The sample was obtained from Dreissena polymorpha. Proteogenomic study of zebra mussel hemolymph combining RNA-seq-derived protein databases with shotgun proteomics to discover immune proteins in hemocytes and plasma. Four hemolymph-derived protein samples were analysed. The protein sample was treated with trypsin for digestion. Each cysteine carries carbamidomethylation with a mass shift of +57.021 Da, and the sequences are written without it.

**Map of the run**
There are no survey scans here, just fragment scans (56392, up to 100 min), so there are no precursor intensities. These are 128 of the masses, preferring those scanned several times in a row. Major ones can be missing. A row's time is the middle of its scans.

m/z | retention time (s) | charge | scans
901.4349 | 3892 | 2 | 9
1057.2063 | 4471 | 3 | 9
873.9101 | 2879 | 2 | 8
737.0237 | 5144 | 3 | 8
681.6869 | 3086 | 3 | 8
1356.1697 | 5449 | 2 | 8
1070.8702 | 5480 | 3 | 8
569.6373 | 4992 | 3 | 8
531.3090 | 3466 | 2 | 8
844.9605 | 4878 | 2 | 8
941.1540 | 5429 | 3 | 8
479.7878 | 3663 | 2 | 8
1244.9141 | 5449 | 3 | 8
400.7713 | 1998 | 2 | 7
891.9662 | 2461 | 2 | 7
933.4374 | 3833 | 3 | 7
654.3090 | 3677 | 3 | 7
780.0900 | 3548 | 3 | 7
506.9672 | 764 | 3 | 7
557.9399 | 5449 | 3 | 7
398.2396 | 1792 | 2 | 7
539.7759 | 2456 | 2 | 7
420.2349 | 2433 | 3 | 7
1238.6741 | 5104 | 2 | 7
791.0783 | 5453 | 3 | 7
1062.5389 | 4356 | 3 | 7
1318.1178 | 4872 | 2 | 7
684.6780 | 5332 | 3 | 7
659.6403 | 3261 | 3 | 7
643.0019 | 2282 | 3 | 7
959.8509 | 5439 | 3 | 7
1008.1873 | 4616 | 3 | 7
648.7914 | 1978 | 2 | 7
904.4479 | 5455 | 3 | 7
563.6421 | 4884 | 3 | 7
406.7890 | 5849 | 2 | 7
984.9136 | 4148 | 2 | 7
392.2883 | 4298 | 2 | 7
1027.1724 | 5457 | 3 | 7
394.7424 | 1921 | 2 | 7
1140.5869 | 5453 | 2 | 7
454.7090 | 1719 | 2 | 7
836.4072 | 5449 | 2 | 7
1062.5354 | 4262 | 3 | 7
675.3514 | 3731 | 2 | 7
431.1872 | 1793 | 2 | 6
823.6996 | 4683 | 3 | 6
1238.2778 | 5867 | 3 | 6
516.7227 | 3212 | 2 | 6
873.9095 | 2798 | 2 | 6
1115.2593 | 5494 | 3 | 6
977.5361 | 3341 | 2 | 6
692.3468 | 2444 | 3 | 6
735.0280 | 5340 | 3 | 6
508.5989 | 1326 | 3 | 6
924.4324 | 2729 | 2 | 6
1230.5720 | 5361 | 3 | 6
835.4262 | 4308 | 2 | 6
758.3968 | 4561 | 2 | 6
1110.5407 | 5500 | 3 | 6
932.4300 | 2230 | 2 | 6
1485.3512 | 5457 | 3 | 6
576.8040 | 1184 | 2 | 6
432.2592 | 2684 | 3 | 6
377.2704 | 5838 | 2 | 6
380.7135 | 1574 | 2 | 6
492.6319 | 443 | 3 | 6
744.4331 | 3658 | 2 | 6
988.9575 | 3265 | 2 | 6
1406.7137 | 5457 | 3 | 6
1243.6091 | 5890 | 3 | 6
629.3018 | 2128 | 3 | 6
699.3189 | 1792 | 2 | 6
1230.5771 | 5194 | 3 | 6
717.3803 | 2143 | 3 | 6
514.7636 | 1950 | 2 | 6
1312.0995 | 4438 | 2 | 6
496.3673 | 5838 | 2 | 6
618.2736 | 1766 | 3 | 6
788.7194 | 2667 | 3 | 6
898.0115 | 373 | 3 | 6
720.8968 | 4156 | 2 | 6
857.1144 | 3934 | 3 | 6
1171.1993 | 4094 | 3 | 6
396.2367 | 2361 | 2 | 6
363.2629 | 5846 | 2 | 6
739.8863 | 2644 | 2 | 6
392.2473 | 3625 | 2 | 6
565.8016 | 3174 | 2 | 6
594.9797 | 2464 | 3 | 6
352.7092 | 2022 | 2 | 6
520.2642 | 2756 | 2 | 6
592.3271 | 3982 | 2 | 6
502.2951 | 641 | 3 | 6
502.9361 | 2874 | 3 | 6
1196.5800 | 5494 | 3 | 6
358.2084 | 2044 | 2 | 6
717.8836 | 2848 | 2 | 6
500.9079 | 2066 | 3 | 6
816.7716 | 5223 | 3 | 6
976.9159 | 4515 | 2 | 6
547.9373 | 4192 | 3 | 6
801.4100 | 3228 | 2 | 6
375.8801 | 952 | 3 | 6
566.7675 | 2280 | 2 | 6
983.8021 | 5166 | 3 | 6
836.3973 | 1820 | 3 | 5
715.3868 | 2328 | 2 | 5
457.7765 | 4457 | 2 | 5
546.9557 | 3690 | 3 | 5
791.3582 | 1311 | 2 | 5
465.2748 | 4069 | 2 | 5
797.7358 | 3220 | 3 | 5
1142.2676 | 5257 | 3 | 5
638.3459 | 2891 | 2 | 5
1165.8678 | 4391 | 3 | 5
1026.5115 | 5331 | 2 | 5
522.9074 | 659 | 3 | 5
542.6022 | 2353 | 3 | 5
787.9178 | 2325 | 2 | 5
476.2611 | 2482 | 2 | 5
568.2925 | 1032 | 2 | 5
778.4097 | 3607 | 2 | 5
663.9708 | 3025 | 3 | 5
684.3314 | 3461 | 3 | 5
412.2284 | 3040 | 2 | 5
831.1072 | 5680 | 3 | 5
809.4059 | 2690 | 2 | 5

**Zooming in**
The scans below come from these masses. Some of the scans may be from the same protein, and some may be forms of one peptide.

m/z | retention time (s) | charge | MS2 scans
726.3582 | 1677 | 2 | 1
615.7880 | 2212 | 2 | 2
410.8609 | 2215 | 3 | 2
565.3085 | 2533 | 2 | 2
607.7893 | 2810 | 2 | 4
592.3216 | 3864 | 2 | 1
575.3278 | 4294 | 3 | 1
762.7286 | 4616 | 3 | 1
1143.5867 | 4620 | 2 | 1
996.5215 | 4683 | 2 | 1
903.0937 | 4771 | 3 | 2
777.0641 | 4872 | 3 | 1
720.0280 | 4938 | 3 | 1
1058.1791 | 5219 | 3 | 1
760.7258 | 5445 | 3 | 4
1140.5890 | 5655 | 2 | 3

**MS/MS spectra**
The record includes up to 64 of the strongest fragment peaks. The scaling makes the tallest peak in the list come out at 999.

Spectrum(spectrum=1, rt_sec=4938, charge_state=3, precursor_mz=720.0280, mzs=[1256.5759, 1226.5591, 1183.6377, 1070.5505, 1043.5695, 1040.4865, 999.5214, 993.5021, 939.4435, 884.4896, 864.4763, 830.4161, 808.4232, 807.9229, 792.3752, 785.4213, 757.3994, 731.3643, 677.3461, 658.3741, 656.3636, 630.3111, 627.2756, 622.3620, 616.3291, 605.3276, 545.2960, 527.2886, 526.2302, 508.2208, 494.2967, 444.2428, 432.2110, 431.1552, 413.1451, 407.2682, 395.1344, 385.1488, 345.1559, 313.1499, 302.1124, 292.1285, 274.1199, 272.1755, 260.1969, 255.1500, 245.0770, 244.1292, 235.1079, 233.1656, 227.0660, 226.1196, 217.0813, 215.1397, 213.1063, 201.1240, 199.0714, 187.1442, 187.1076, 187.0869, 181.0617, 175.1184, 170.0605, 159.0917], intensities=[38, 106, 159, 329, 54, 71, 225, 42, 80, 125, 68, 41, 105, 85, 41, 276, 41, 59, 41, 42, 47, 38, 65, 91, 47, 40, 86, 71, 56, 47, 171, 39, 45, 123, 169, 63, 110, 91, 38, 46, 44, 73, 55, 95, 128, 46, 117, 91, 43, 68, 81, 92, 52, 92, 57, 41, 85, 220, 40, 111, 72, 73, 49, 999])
Fragment annotation: 260.1969 -> y(2) +IK | 407.2682 -> y(3) +F | 494.2967 -> y(4) +S | 622.3620 -> y(5) +Q | 785.4213 -> y(6) +Y | 884.4896 -> y(7) +V | 999.5214 -> y(8) +D | 1070.5505 -> y(9) +A | 1183.6377 -> y(10) +L | 656.3636 -> y(11)(2+) +K | 757.3994 -> y(13)(2+) +SD | 807.9229 -> y(14)(2+) +T | 864.4763 -> y(15)(2+) +L | 245.0770 -> b(2) +ED | 431.1552 -> b(3) +W | 605.3276 -> y(5)-NH3 | 227.0660 -> b(2)-H2O | 413.1451 -> b(3)-H2O | 526.2302 -> b(4)-H2O | 627.2756 -> b(5)-H2O | 1256.5759 -> b(11)-H2O | 217.0813 -> a(2) | 187.1442 -> int LT-CO | 215.1397 -> int LT | 235.1079 -> int SF | 244.1292 -> int DK | 274.1199 -> int DW-CO | 292.1285 -> int YQ | 302.1124 -> int DW | 432.2110 -> int TSDK | 444.2428 -> int SDKL | 159.0917 -> Imm-W | 808.4232 -> y(14)(2+) isotope
Proposed sequence: EDWLTSDKLADVYQSFIK
Match probability: 0.99
Close rivals: none found
From: Enolase (DPMN_159151, A0A9D4IQG2)

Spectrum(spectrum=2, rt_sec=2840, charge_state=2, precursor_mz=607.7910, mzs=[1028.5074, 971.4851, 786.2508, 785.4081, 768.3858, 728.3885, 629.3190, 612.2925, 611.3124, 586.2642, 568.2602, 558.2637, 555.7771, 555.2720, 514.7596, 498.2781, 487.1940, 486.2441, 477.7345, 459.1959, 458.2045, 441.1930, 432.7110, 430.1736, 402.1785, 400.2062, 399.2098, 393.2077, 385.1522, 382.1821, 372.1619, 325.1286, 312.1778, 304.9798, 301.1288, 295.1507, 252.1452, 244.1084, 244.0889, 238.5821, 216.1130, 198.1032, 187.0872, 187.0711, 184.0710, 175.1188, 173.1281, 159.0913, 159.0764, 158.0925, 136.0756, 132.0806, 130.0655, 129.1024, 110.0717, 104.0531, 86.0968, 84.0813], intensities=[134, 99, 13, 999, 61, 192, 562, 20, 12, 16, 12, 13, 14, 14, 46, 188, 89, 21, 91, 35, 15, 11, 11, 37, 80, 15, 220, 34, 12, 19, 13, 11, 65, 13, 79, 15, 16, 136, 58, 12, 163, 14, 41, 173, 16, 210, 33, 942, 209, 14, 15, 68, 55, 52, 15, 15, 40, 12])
Fragment annotation: 175.1188 -> y(1) +R | 312.1778 -> y(2) +H | 399.2098 -> y(3) +S | 498.2781 -> y(4) +V | 629.3190 -> y(5) +M | 728.3885 -> y(6) +V | 785.4081 -> y(7) +G | 393.2077 -> y(7)(2+) | 971.4851 -> y(8) +W | 486.2441 -> y(8)(2+) | 1028.5074 -> y(9) +G | 514.7596 -> y(9)(2+) | 187.0711 -> b(2) +DA | 430.1736 -> b(4) +GW | 487.1940 -> b(5) +G | 586.2642 -> b(6) +V | 158.0925 -> y(1)-NH3 | 295.1507 -> y(2)-NH3 | 382.1821 -> y(3)-NH3 | 611.3124 -> y(5)-H2O | 612.2925 -> y(5)-NH3 | 768.3858 -> y(7)-NH3 | 477.7345 -> y(8)-NH3(2+) | 159.0764 -> a(2) | 402.1785 -> a(4) | 459.1959 -> a(5) | 558.2637 -> a(6) | 216.1130 -> int GW-CO | 244.1084 -> int GW | 301.1288 -> int GWG | 104.0531 -> Imm-M | 110.0717 -> Imm-H | 159.0913 -> Imm-W
Proposed sequence: DAGWGVMVSHR
Match probability: 0.99
Close rivals: none found
From: Enolase (DPMN_159151, A0A9D4IQG2)

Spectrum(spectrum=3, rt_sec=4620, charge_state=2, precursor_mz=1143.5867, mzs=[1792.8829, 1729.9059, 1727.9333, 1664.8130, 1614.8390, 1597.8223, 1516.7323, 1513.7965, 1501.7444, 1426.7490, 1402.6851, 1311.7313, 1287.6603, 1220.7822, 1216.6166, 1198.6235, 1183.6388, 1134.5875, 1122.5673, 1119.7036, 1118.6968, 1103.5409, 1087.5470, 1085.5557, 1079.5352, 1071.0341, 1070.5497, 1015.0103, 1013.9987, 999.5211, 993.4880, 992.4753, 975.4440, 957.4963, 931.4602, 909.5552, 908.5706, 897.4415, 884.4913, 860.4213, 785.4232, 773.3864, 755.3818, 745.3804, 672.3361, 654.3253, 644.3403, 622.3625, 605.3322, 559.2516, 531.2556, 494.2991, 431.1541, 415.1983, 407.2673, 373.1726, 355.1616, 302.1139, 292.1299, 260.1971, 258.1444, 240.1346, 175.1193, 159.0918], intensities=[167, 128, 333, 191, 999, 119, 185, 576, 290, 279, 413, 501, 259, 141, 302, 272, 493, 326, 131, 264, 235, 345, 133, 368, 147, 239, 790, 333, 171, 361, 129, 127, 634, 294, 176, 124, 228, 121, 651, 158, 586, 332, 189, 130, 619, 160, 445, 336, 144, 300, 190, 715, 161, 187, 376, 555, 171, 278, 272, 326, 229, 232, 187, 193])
Relative to scan 1, the neutral mass is about 128.10 Da heavier. Recurring here: that scan's y(3), y(4), y(5), y(6), y(7), y(8), y(9) and y(10). Shifted by that mass: that scan's b(2) to 373.1726 (b(3) here), b(3) to 559.2516 (b(4) here).
Fragment annotation: 260.1971 -> y(2) +IK | 407.2673 -> y(3) +F | 494.2991 -> y(4) +S | 622.3625 -> y(5) +Q | 785.4232 -> y(6) +Y | 884.4913 -> y(7) +V | 999.5211 -> y(8) +D | 1070.5497 -> y(9) +A | 1183.6388 -> y(10) +L | 1311.7313 -> y(11) +K | 1426.7490 -> y(12) +D | 1513.7965 -> y(13) +S | 1614.8390 -> y(14) +T | 1727.9333 -> y(15) +L | 957.4963 -> y(16)(2+) +W | 1015.0103 -> y(17)(2+) +D | 1079.5352 -> y(18)(2+) +E | 258.1444 -> b(2) +KE | 373.1726 -> b(3) +D | 559.2516 -> b(4) +W | 672.3361 -> b(5) +L | 773.3864 -> b(6) +T | 860.4213 -> b(7) +S | 975.4440 -> b(8) +D | 1103.5409 -> b(9) +K | 1216.6166 -> b(10) +L | 1287.6603 -> b(11) +A | 644.3403 -> b(11)(2+) | 1402.6851 -> b(12) +D | 1501.7444 -> b(13) +V | 1664.8130 -> b(14) +Y | 1792.8829 -> b(15) +Q | 1013.9987 -> b(17)(2+) +SF | 605.3322 -> y(5)-NH3 | 1597.8223 -> y(14)-NH3 | 1071.0341 -> y(18)-NH3(2+) | 240.1346 -> b(2)-H2O | 355.1616 -> b(3)-H2O | 654.3253 -> b(5)-H2O | 755.3818 -> b(6)-H2O | 1198.6235 -> b(10)-H2O | 931.4602 -> b(16)-H2O(2+) | 531.2556 -> a(4) | 1134.5875 -> p-H2O(2+) | 292.1299 -> int YQ | 302.1139 -> int DW | 415.1983 -> int DWL | 431.1541 -> int EDW | 159.0918 -> Imm-W
Proposed sequence: KEDWLTSDKLADVYQSFIK
Match probability: 0.99
Close rivals: none found
From: Enolase (DPMN_159151, A0A9D4IQG2)

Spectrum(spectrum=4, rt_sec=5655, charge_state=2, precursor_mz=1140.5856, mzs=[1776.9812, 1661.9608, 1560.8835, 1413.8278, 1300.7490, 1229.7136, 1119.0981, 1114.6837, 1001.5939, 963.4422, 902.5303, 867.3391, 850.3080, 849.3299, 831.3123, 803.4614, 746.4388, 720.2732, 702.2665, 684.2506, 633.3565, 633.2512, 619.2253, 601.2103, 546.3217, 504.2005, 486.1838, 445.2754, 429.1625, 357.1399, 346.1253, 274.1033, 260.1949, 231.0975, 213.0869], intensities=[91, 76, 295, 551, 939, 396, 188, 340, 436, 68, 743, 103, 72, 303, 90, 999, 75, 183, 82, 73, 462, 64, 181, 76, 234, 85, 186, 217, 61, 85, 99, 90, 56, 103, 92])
Fragment annotation: 260.1949 -> y(2) +IK | 445.2754 -> y(4) +GQ | 546.3217 -> y(5) +T | 633.3565 -> y(6) +S | 746.4388 -> y(7) +L | 803.4614 -> y(8) +G | 902.5303 -> y(9) +V | 1001.5939 -> y(10) +V | 1114.6837 -> y(11) +L | 1229.7136 -> y(12) +D | 1300.7490 -> y(13) +A | 1413.8278 -> y(14) +I | 1560.8835 -> y(15) +F | 1661.9608 -> y(16) +T | 1776.9812 -> y(17) +D | 274.1033 -> b(3) +SGE | 504.2005 -> b(5) +TE | 619.2253 -> b(6) +D | 720.2732 -> b(7) +T | 867.3391 -> b(8) +F | 357.1399 -> b(4)-H2O | 486.1838 -> b(5)-H2O | 601.2103 -> b(6)-H2O | 702.2665 -> b(7)-H2O | 849.3299 -> b(8)-H2O | 213.0869 -> int ET-H2O | 231.0975 -> int ET | 346.1253 -> int TED
Proposed sequence: SGETEDTFIADLVVGLSTGQIK
Match probability: 0.99
Close rivals: none found
From: Enolase (DPMN_159151, A0A9D4IQG2)

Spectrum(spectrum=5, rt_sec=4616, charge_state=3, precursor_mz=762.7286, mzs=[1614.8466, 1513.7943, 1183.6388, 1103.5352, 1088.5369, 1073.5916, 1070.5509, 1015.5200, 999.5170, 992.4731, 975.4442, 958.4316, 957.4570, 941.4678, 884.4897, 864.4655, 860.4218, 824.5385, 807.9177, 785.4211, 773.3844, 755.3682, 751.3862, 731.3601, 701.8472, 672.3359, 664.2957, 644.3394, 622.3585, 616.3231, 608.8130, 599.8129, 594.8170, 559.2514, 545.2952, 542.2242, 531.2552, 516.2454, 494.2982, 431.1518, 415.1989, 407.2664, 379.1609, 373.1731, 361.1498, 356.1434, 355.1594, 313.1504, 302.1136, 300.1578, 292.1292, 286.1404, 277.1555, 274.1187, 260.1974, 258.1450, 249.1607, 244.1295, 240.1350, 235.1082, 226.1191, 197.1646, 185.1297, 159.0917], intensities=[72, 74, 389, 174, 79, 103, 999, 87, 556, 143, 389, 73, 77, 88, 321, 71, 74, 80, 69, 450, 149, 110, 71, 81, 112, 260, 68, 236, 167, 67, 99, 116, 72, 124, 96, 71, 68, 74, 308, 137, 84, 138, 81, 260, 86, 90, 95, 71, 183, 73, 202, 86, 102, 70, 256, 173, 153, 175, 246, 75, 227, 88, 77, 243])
Same neutral mass as scan 3, in a different charge state and at about the same time. Recurring here: scan 3's y(5), y(6), y(7), y(8), y(9), y(10), y(13) and y(14).
Fragment annotation: 260.1974 -> y(2) +IK | 407.2664 -> y(3) +F | 494.2982 -> y(4) +S | 622.3585 -> y(5) +Q | 785.4211 -> y(6) +Y | 884.4897 -> y(7) +V | 999.5170 -> y(8) +D | 1070.5509 -> y(9) +A | 1183.6388 -> y(10) +L | 1513.7943 -> y(13) +SDK | 1614.8466 -> y(14) +T | 807.9177 -> y(14)(2+) | 864.4655 -> y(15)(2+) +L | 258.1450 -> b(2) +KE | 373.1731 -> b(3) +D | 559.2514 -> b(4) +W | 672.3359 -> b(5) +L | 773.3844 -> b(6) +T | 860.4218 -> b(7) +S | 975.4442 -> b(8) +D | 1103.5352 -> b(9) +K | 608.8130 -> b(10)(2+) +L | 644.3394 -> b(11)(2+) +A | 701.8472 -> b(12)(2+) +D | 751.3862 -> b(13)(2+) +V | 240.1350 -> b(2)-H2O | 355.1594 -> b(3)-H2O | 356.1434 -> b(3)-NH3 | 542.2242 -> b(4)-NH3 | 755.3682 -> b(6)-H2O | 599.8129 -> b(10)-H2O(2+) | 531.2552 -> a(4) | 185.1297 -> int LA | 235.1082 -> int SF | 244.1295 -> int DK | 274.1187 -> int DW-CO | 286.1404 -> int ADV | 292.1292 -> int YQ | 300.1578 -> int LAD | 302.1136 -> int DW | 361.1498 -> int YQS-H2O | 379.1609 -> int YQS | 415.1989 -> int DWL | 516.2454 -> int DWLT | 159.0917 -> Imm-W
Proposed sequence: KEDWLTSDKLADVYQSFIK
Match probability: 0.99
Close rivals: none found
From: Enolase (DPMN_159151, A0A9D4IQG2)

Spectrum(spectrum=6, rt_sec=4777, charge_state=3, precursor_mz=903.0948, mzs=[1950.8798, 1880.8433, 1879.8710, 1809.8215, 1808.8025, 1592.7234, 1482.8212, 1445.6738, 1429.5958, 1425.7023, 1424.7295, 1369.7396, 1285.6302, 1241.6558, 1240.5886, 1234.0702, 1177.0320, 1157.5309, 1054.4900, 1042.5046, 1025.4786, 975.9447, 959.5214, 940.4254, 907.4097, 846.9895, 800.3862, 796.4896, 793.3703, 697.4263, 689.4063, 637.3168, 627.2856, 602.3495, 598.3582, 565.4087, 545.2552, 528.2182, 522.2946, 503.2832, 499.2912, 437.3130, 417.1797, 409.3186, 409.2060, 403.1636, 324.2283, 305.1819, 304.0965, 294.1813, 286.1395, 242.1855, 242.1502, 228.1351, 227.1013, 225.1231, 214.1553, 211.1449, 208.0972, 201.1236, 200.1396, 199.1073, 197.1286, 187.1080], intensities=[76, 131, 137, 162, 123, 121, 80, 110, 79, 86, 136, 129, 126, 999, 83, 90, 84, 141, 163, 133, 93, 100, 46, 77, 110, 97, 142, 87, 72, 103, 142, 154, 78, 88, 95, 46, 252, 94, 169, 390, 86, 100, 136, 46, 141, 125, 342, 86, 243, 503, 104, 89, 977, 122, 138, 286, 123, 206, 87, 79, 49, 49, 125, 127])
Fragment annotation: 294.1813 -> y(2) +FK | 409.2060 -> y(3) +D | 522.2946 -> y(4) +L | 637.3168 -> y(5) +D | 800.3862 -> y(6) +Y | 1042.5046 -> y(8) +EL | 1157.5309 -> y(9) +D | 1285.6302 -> y(10) +K | 1445.6738 -> y(11) +C | 1592.7234 -> y(12) +F | 1808.8025 -> y(14) +SE | 1879.8710 -> y(15) +A | 940.4254 -> y(15)(2+) | 1950.8798 -> y(16) +A | 975.9447 -> y(16)(2+) | 1025.4786 -> y(17)(2+) +V | 1177.0320 -> y(20)(2+) +GMD | 242.1502 -> b(2) +IQ | 225.1231 -> b(2)-NH3 | 214.1553 -> a(2) | 286.1395 -> int DVA | 304.0965 -> int GMD | 403.1636 -> int GMDV | 417.1797 -> int IGMD
Proposed sequence: IQIGMDVAASEFCKDELYDLDFK
Match probability: 0.99
Close rivals: none found
From: Enolase (DPMN_159151, A0A9D4IQG2)

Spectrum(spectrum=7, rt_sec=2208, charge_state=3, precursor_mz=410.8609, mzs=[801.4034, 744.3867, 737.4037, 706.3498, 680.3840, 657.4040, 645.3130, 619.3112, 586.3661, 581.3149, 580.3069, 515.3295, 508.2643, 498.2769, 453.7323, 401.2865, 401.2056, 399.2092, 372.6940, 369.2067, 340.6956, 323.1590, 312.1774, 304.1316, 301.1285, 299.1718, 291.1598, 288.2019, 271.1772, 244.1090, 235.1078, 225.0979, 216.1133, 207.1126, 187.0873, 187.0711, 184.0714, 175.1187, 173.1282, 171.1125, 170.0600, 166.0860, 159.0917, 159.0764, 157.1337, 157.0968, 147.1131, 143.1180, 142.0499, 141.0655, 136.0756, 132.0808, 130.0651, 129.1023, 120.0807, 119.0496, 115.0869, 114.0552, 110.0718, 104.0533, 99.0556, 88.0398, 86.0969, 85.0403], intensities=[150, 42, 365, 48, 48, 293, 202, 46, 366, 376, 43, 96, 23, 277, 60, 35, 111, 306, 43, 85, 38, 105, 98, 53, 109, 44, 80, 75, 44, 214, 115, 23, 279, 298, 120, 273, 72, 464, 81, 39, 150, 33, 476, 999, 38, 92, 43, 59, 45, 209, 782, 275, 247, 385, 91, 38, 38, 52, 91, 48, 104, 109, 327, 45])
Relative to scan 2, the neutral mass is about 15.99 Da heavier. Recurring here: scan 2's b(2), y(1), y(2), y(3) and y(4). Shifted by that mass, divided by the ion's charge: scan 2's y(5) to 645.3130, y(6) to 744.3867, y(7) to 801.4034, y(7)(2+) to 401.2056.
Fragment annotation: 175.1187 -> y(1) +R | 312.1774 -> y(2) +H | 399.2092 -> y(3) +S | 498.2769 -> y(4) +V | 645.3130 -> y(5) +M(+15.99) | 323.1590 -> y(5)(2+) | 744.3867 -> y(6) +V | 372.6940 -> y(6)(2+) | 801.4034 -> y(7) +G | 401.2056 -> y(7)(2+) | 187.0711 -> b(2) +DA | 581.3149 -> y(5)-CH4SO | 291.1598 -> y(5)-CH4SO(2+) | 680.3840 -> y(6)-CH4SO | 340.6956 -> y(6)-CH4SO(2+) | 737.4037 -> y(7)-CH4SO | 369.2067 -> y(7)-CH4SO(2+) | 88.0398 -> a(1) | 159.0764 -> a(2) | 301.1285 -> int GWG | 304.1316 -> int GVM(+15.99) | 104.0533 -> Imm-M | 110.0718 -> Imm-H | 159.0917 -> Imm-W
Proposed sequence: DAGWGVM(+15.99)VSHR
Match probability: 0.99
Close rivals: none found
From: Enolase (DPMN_159151, A0A9D4IQG2)

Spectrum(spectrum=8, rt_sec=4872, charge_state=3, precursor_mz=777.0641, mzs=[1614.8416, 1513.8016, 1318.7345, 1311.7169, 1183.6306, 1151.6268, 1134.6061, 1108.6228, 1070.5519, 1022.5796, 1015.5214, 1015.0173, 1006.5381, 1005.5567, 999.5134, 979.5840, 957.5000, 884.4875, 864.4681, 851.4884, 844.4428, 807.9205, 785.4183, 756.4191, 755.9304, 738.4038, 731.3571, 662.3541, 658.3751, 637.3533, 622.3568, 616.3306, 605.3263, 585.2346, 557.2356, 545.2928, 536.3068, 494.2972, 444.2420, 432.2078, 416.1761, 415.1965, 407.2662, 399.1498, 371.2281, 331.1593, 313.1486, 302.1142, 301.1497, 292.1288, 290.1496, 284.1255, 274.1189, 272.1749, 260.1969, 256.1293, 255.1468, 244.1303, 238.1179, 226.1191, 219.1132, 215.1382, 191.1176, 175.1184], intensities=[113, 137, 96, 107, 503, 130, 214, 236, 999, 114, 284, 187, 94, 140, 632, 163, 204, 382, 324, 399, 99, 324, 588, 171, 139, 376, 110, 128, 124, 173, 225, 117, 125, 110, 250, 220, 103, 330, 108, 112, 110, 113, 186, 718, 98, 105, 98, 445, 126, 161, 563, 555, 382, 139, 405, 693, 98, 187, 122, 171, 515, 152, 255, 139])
Compared with scan 5, this peptide measures about 43.01 Da heavier. Shared peaks include that scan's y(7), y(8), y(9), y(10), y(13), y(14), y(14)(2+) and y(15)(2+). Moved by the same mass: scan 5's b(2) to 301.1497, b(3) to 416.1761.
Fragment annotation: 260.1969 -> y(2) +IK | 407.2662 -> y(3) +F | 494.2972 -> y(4) +S | 622.3568 -> y(5) +Q | 785.4183 -> y(6) +Y | 884.4875 -> y(7) +V | 999.5134 -> y(8) +D | 1070.5519 -> y(9) +A | 1183.6306 -> y(10) +L | 1311.7169 -> y(11) +K | 1513.8016 -> y(13) +SD | 1614.8416 -> y(14) +T | 807.9205 -> y(14)(2+) | 864.4681 -> y(15)(2+) +L | 957.5000 -> y(16)(2+) +W | 1015.0173 -> y(17)(2+) +D | 301.1497 -> b(2) +K(+43.01)E | 416.1761 -> b(3) +D | 605.3263 -> y(5)-NH3 | 284.1255 -> b(2)-NH3 | 399.1498 -> b(3)-NH3 | 585.2346 -> b(4)-NH3 | 215.1382 -> int LT | 244.1303 -> int DK | 274.1189 -> int DW-CO | 292.1288 -> int YQ | 302.1142 -> int DW | 313.1486 -> int SDK-H2O | 331.1593 -> int SDK | 415.1965 -> int DWL | 432.2078 -> int TSDK | 444.2420 -> int SDKL | 1015.5214 -> y(17)(2+) isotope
Proposed sequence: K(+43.01)EDWLTSDKLADVYQSFIK
Match probability: 0.85
Close rivals: (+43.01)-KEDWLTSDKLADVYQSFIK (0.05)
Positional isomers that this scan does not fully resolve.
From: Enolase (DPMN_159151, A0A9D4IQG2)

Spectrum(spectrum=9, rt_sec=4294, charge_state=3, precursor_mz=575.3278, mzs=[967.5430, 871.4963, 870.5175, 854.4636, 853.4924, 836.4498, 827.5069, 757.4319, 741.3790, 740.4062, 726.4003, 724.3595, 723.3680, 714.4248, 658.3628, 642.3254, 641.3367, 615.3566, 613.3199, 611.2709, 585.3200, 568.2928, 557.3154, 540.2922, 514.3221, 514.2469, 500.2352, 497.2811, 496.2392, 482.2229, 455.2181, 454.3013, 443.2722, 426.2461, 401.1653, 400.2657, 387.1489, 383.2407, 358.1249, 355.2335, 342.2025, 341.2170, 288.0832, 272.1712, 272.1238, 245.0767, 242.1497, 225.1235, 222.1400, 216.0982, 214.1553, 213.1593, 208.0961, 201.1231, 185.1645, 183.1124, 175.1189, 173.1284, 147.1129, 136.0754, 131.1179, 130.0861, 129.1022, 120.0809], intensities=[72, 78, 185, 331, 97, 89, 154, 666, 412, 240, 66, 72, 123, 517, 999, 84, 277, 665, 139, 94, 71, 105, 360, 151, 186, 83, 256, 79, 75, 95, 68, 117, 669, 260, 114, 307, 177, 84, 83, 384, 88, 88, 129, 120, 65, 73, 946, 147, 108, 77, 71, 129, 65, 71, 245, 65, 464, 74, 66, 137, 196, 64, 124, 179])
Fragment annotation: 175.1189 -> y(1) +R | 443.2722 -> y(3) +PK(+43.01) | 222.1400 -> y(3)(2+) | 557.3154 -> y(4) +N | 658.3628 -> y(5) +T | 757.4319 -> y(6) +V | 870.5175 -> y(7) +L | 242.1497 -> b(2) +IQ | 355.2335 -> b(3) +I | 454.3013 -> b(4) +V | 741.3790 -> b(7) +GDD | 854.4636 -> b(8) +L | 967.5430 -> b(9) +L | 426.2461 -> y(3)-NH3 | 540.2922 -> y(4)-NH3 | 641.3367 -> y(5)-NH3 | 740.4062 -> y(6)-NH3 | 853.4924 -> y(7)-NH3 | 225.1235 -> b(2)-NH3 | 723.3680 -> b(7)-H2O | 836.4498 -> b(8)-H2O | 214.1553 -> a(2) | 173.1284 -> int VT-CO | 183.1124 -> int VT-H2O | 185.1645 -> int IV-CO | 201.1231 -> int VT | 213.1593 -> int IV | 216.0982 -> int TN | 272.1238 -> int VGD | 288.0832 -> int GDD | 341.2170 -> int QIV | 342.2025 -> int DLL | 387.1489 -> int VGDD | 401.1653 -> int GDDL
Proposed sequence: IQIVGDDLLVTNPK(+43.01)R
Match probability: 0.90
Close rivals: none found
From: Enolase (DPMN_159151, A0A9D4IQG2)

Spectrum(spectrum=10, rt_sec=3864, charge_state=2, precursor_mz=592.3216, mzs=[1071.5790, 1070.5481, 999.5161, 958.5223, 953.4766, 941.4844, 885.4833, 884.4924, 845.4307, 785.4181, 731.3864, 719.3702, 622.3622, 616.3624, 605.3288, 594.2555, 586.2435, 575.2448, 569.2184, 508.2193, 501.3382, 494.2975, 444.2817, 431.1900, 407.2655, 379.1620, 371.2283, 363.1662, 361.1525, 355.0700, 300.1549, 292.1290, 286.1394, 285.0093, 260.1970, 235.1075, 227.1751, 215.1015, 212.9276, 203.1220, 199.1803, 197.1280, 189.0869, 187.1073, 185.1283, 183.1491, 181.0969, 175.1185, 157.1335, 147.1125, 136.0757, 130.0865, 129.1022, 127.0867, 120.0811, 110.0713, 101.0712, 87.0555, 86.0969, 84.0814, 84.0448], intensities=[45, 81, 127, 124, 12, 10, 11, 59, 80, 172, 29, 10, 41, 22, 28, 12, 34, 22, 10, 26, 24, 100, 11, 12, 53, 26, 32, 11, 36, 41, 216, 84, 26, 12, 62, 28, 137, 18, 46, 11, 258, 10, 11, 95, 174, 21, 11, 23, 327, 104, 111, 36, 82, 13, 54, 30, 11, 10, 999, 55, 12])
Relative to scan 1, this peptide measures about 974.43 Da lighter. Recurring here: that scan's y(2), y(3), y(4), y(5), y(6), y(7), y(8) and y(9).
Fragment annotation: 147.1125 -> y(1) +K | 260.1970 -> y(2) +I | 407.2655 -> y(3) +F | 494.2975 -> y(4) +S | 622.3622 -> y(5) +Q | 785.4181 -> y(6) +Y | 884.4924 -> y(7) +V | 999.5161 -> y(8) +D | 1070.5481 -> y(9) +A | 185.1283 -> b(2) +LA | 300.1549 -> b(3) +D | 129.1022 -> y(1)-H2O | 130.0865 -> y(1)-NH3 | 605.3288 -> y(5)-NH3 | 157.1335 -> a(2) | 187.1073 -> int DV-CO | 215.1015 -> int DV | 235.1075 -> int SF | 286.1394 -> int ADV | 292.1290 -> int YQ | 361.1525 -> int YQS-H2O | 363.1662 -> int QSF | 379.1620 -> int YQS | 84.0448 -> Imm-Q-NH3 | 84.0814 -> Imm-K-NH3 | 86.0969 -> Imm-L/I | 101.0712 -> Imm-Q | 120.0811 -> Imm-F | 136.0757 -> Imm-Y
Proposed sequence: LADVYQSFIK
Match probability: 0.99
Close rivals: none found
From: Enolase (DPMN_159151, A0A9D4IQG2)
Likely also present: ILLNDDQLLK (2+), giving 227.1751 -> b(2) | 501.3382 -> y(4) | 616.3624 -> y(5) | 845.4307 -> y(7) | 958.5223 -> y(8)

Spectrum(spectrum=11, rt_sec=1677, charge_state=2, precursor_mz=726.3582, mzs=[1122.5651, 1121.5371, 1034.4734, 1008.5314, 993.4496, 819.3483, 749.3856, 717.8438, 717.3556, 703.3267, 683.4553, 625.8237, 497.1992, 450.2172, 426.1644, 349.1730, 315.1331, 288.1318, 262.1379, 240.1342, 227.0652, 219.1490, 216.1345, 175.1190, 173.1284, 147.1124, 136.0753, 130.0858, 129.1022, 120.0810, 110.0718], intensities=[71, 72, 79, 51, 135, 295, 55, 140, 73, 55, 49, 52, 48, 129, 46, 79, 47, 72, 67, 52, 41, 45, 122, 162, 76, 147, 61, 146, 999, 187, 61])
Fragment annotation: 147.1124 -> y(1) +K | 262.1379 -> y(2) +D | 349.1730 -> y(3) +S | 450.2172 -> y(4) +T | 749.3856 -> y(6) +WL | 993.4496 -> y(8) +ED | 1121.5371 -> y(9) +K | 703.3267 -> b(6) | 129.1022 -> y(1)-H2O | 130.0858 -> y(1)-NH3 | 717.3556 -> p-H2O(2+) | 717.8438 -> p-NH3(2+)
Proposed sequence: DSKKEDWLTSDK
Match probability: 0.95
Close rivals: none found
From: Enolase (DPMN_159151, A0A9D4IQG2)

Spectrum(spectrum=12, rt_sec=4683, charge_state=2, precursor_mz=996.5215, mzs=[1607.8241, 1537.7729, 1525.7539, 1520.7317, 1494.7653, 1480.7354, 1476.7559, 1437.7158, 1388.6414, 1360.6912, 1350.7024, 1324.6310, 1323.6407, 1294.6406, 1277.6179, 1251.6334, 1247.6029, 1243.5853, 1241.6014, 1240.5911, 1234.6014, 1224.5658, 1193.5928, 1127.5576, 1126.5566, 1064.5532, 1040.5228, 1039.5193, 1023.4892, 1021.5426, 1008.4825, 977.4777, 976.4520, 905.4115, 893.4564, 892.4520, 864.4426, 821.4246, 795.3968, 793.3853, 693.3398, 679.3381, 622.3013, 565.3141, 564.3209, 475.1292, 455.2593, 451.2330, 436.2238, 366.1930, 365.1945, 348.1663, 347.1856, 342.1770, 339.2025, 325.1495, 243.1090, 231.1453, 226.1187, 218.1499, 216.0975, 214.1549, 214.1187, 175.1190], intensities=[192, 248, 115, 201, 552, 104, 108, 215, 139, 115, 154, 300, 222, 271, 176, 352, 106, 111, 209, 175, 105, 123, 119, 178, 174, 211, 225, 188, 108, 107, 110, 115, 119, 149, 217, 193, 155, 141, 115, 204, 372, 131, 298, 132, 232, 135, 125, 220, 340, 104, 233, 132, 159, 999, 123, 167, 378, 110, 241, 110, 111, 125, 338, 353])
Fragment annotation: 218.1499 -> y(2) +AK | 436.2238 -> y(4) +SM | 622.3013 -> y(5) +W | 693.3398 -> y(6) +A | 864.4426 -> y(7) +K(+43.01) | 1064.5532 -> y(9) +SI | 1193.5928 -> y(10) +E | 1294.6406 -> y(11) +T | 1480.7354 -> y(13) +SV | 1537.7729 -> y(14) +G | 214.1187 -> b(2) +VN | 342.1770 -> b(3) +Q | 455.2593 -> b(4) +I | 1277.6179 -> y(11)-NH3 | 1520.7317 -> y(14)-NH3 | 325.1495 -> b(3)-NH3
Proposed sequence: VNQIGSVTESIK(+43.01)AWSMAK
Match probability: 0.90
Close rivals: none found
From: Enolase (DPMN_159151, A0A9D4IQG2)

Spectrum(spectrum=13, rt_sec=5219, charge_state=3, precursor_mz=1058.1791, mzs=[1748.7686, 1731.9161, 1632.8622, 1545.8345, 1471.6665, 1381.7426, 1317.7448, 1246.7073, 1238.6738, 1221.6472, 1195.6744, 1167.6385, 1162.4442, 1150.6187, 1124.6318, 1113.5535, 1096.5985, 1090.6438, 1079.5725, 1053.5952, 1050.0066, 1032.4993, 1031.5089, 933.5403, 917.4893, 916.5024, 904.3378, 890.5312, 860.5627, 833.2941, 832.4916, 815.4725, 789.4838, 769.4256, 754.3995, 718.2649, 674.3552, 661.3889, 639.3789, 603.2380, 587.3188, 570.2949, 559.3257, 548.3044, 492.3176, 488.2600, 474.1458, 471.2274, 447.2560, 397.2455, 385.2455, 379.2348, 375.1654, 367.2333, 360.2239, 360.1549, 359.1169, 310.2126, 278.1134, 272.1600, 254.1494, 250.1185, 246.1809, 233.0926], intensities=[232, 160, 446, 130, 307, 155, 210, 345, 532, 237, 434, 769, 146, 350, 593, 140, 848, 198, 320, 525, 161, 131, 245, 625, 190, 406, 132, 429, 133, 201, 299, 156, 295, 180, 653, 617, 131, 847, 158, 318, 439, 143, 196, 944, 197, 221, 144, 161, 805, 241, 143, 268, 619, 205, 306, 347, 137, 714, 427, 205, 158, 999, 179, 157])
Fragment annotation: 246.1809 -> y(2) +VK | 360.2239 -> y(3) +N | 447.2560 -> y(4) +S | 548.3044 -> y(5) +T | 661.3889 -> y(6) +L | 832.4916 -> y(7) +K(+43.01) | 933.5403 -> y(8) +T | 1096.5985 -> y(9) +Y | 1167.6385 -> y(10) +A | 1238.6738 -> y(11) +A | 278.1134 -> b(2) +NY | 375.1654 -> b(3) +P | 587.3188 -> b(5) +IV | 674.3552 -> b(6) +S | 1031.5089 -> b(9) +IED | 1748.7686 -> b(15) | 815.4725 -> y(7)-NH3 | 916.5024 -> y(8)-NH3 | 1079.5725 -> y(9)-NH3 | 1150.6187 -> y(10)-NH3 | 1221.6472 -> y(11)-NH3 | 471.2274 -> b(4)-NH3 | 570.2949 -> b(5)-NH3 | 769.4256 -> b(7)-H2O | 250.1185 -> a(2) | 559.3257 -> a(5) | 310.2126 -> int PIV | 360.1549 -> int DPF | 397.2455 -> int PIVS | 474.1458 -> int DQDD | 603.2380 -> int PFDQD | 718.2649 -> int PFDQDD
Proposed sequence: NYPIVSIEDPFDQDDWAAYTK(+43.01)LTSNVK
Match probability: 0.90
Close rivals: none found
From: Enolase (DPMN_159151, A0A9D4IQG2)

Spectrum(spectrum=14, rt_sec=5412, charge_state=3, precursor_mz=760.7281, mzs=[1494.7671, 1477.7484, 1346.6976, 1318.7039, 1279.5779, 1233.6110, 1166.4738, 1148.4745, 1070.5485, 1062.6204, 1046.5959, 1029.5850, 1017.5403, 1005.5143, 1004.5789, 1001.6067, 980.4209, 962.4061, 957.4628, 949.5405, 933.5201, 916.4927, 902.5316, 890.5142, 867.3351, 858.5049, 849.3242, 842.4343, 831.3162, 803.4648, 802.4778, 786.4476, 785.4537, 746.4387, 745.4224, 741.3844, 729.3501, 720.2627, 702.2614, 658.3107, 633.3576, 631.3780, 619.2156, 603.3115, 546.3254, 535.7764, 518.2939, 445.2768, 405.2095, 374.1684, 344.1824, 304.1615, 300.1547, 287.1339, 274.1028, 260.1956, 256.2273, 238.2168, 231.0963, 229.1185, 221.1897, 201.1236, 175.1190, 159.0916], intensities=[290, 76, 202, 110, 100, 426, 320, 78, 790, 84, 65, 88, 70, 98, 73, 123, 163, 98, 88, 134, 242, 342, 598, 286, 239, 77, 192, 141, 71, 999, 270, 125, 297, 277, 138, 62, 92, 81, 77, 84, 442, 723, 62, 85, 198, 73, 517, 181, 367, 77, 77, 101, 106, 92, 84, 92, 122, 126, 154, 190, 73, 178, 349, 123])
The same neutral mass as scan 4, in a different charge state, but 4 min earlier. Recurring here: that scan's y(2), y(4), y(5), y(6), y(7), y(8), y(9) and y(10).
Fragment annotation: 260.1956 -> y(2) +IK | 445.2768 -> y(4) +GQ | 546.3254 -> y(5) +T | 633.3576 -> y(6) +S | 746.4387 -> y(7) +L | 803.4648 -> y(8) +G | 902.5316 -> y(9) +V | 1001.6067 -> y(10) +V | 274.1028 -> b(3) +SGE | 619.2156 -> b(6) +TED | 720.2627 -> b(7) +T | 867.3351 -> b(8) +F | 980.4209 -> b(9) +I | 1166.4738 -> b(11) +AD | 1279.5779 -> b(12) +L | 785.4537 -> y(8)-H2O | 786.4476 -> y(8)-NH3 | 702.2614 -> b(7)-H2O | 849.3242 -> b(8)-H2O | 962.4061 -> b(9)-H2O | 1148.4745 -> b(11)-H2O | 287.1339 -> int TGQ | 300.1547 -> int IAD | 374.1684 -> int STGQ
Proposed sequence: SGETEDTFIADLVVGLSTGQIK
Match probability: 0.99
Close rivals: none found
From: Enolase (DPMN_159151, A0A9D4IQG2)

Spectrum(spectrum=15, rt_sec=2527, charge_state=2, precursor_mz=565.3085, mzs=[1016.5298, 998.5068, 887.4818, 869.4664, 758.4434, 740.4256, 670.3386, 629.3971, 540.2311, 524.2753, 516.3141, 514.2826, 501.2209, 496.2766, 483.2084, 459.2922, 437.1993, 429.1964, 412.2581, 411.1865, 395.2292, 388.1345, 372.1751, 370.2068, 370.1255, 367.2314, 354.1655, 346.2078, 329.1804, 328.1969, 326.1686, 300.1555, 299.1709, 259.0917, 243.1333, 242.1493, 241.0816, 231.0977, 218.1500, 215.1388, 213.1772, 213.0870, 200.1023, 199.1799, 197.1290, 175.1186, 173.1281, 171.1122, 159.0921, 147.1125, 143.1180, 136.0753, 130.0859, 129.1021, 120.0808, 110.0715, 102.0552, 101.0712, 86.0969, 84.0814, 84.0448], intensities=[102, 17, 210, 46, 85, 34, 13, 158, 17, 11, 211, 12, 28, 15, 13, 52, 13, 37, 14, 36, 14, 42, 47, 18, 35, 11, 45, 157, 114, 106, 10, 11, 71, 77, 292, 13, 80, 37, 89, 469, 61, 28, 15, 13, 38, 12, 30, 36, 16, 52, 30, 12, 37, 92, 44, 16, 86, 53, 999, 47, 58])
Fragment annotation: 147.1125 -> y(1) +K | 218.1500 -> y(2) +A | 346.2078 -> y(3) +Q | 459.2922 -> y(4) +I | 516.3141 -> y(5) +G | 629.3971 -> y(6) +L | 758.4434 -> y(7) +E | 887.4818 -> y(8) +E | 1016.5298 -> y(9) +E | 243.1333 -> b(2) +IE | 372.1751 -> b(3) +E | 501.2209 -> b(4) +E | 129.1021 -> y(1)-H2O | 130.0859 -> y(1)-NH3 | 328.1969 -> y(3)-H2O | 329.1804 -> y(3)-NH3 | 740.4256 -> y(7)-H2O | 869.4664 -> y(8)-H2O | 998.5068 -> y(9)-H2O | 354.1655 -> b(3)-H2O | 483.2084 -> b(4)-H2O | 215.1388 -> a(2) | 143.1180 -> int LG-CO | 171.1122 -> int LG | 200.1023 -> int QA | 231.0977 -> int EE-CO | 241.0816 -> int EE-H2O | 242.1493 -> int IQ | 259.0917 -> int EE | 299.1709 -> int GIQ | 300.1555 -> int ELG | 370.1255 -> int EEE-H2O | 370.2068 -> int GIQA | 388.1345 -> int EEE | 412.2581 -> int LGIQ | 429.1964 -> int EELG | 84.0448 -> Imm-E-H2O | 84.0814 -> Imm-K-NH3 | 86.0969 -> Imm-L/I | 101.0712 -> Imm-Q | 102.0552 -> Imm-E
Proposed sequence: IEEELGIQAK
Match probability: 0.99
Close rivals: none found
From: Enolase (DPMN_159151, A0A9D4IQG2)

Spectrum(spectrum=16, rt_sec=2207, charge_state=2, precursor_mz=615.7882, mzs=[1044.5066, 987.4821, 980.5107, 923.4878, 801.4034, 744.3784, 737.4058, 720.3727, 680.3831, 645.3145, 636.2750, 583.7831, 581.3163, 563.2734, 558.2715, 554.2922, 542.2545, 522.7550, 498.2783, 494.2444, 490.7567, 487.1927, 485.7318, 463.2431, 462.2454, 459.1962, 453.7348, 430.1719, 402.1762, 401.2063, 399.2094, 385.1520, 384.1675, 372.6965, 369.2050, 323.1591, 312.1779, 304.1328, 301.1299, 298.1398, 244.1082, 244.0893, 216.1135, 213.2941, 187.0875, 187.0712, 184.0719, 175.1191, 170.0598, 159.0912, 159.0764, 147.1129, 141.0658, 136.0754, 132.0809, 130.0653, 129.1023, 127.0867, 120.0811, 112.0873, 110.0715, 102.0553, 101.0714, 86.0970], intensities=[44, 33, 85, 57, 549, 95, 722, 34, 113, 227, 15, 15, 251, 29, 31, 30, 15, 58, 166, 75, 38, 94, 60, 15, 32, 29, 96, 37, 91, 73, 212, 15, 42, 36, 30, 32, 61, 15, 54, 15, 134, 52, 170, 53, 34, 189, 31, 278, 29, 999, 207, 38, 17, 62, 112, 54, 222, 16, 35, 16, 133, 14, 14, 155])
The same neutral mass as scan 7, in a different charge state and at about the same time. Recurring here: that scan's y(3), y(4), y(5), y(5)(2+), y(6), y(6)(2+), y(7) and y(7)(2+).
Fragment annotation: 175.1191 -> y(1) +R | 312.1779 -> y(2) +H | 399.2094 -> y(3) +S | 498.2783 -> y(4) +V | 645.3145 -> y(5) +M(+15.99) | 323.1591 -> y(5)(2+) | 744.3784 -> y(6) +V | 372.6965 -> y(6)(2+) | 801.4034 -> y(7) +G | 401.2063 -> y(7)(2+) | 987.4821 -> y(8) +W | 494.2444 -> y(8)(2+) | 1044.5066 -> y(9) +G | 522.7550 -> y(9)(2+) | 558.2715 -> y(10)(2+) +A | 187.0712 -> b(2) +DA | 244.0893 -> b(3) +G | 430.1719 -> b(4) +W | 487.1927 -> b(5) +G | 581.3163 -> y(5)-CH4SO | 680.3831 -> y(6)-CH4SO | 737.4058 -> y(7)-CH4SO | 369.2050 -> y(7)-CH4SO(2+) | 923.4878 -> y(8)-CH4SO | 462.2454 -> y(8)-CH4SO(2+) | 485.7318 -> y(8)-NH3(2+) | 980.5107 -> y(9)-CH4SO | 490.7567 -> y(9)-CH4SO(2+) | 159.0764 -> a(2) | 402.1762 -> a(4) | 459.1962 -> a(5) | 216.1135 -> int GW-CO | 244.1082 -> int GW | 301.1299 -> int GWG | 304.1328 -> int GVM(+15.99) | 110.0715 -> Imm-H | 112.0873 -> Imm-R-NH3 | 159.0912 -> Imm-W
Proposed sequence: DAGWGVM(+15.99)VSHR
Match probability: 0.99
Close rivals: none found
From: Enolase (DPMN_159151, A0A9D4IQG2)

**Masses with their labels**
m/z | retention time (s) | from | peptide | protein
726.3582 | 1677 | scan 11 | DSKKEDWLTSDK | Enolase (A0A9D4IQG2)
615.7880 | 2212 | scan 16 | DAGWGVM(+15.99)VSHR | Enolase (A0A9D4IQG2)
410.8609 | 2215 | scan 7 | DAGWGVM(+15.99)VSHR | Enolase (A0A9D4IQG2)
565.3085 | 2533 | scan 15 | IEEELGIQAK | Enolase (A0A9D4IQG2)
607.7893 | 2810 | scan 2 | DAGWGVMVSHR | Enolase (A0A9D4IQG2)
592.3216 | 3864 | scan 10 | LADVYQSFIK | Enolase (A0A9D4IQG2)
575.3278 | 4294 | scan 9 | IQIVGDDLLVTNPK(+43.01)R | Enolase (A0A9D4IQG2)
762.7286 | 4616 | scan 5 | KEDWLTSDKLADVYQSFIK | Enolase (A0A9D4IQG2)
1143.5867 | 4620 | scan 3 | KEDWLTSDKLADVYQSFIK | Enolase (A0A9D4IQG2)
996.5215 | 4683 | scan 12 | VNQIGSVTESIK(+43.01)AWSMAK | Enolase (A0A9D4IQG2)
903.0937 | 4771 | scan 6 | IQIGMDVAASEFCKDELYDLDFK | Enolase (A0A9D4IQG2)
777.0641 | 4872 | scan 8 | K(+43.01)EDWLTSDKLADVYQSFIK (site uncertain) | Enolase (A0A9D4IQG2)
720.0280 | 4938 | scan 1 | EDWLTSDKLADVYQSFIK | Enolase (A0A9D4IQG2)
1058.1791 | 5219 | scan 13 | NYPIVSIEDPFDQDDWAAYTK(+43.01)LTSNVK | Enolase (A0A9D4IQG2)
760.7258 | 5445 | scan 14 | SGETEDTFIADLVVGLSTGQIK | Enolase (A0A9D4IQG2)
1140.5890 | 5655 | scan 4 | SGETEDTFIADLVVGLSTGQIK | Enolase (A0A9D4IQG2)

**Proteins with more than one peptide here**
- Scans 1, 2, 3, 4, 5, 6, 7, 8, 9, 10, 11, 12, 13, 14, 15 and 16: 11 peptides of Enolase (DPMN_159151, A0A9D4IQG2). These scans cover residues 240-262, 265-328, 345-395 and 414-423 of its 436 residues.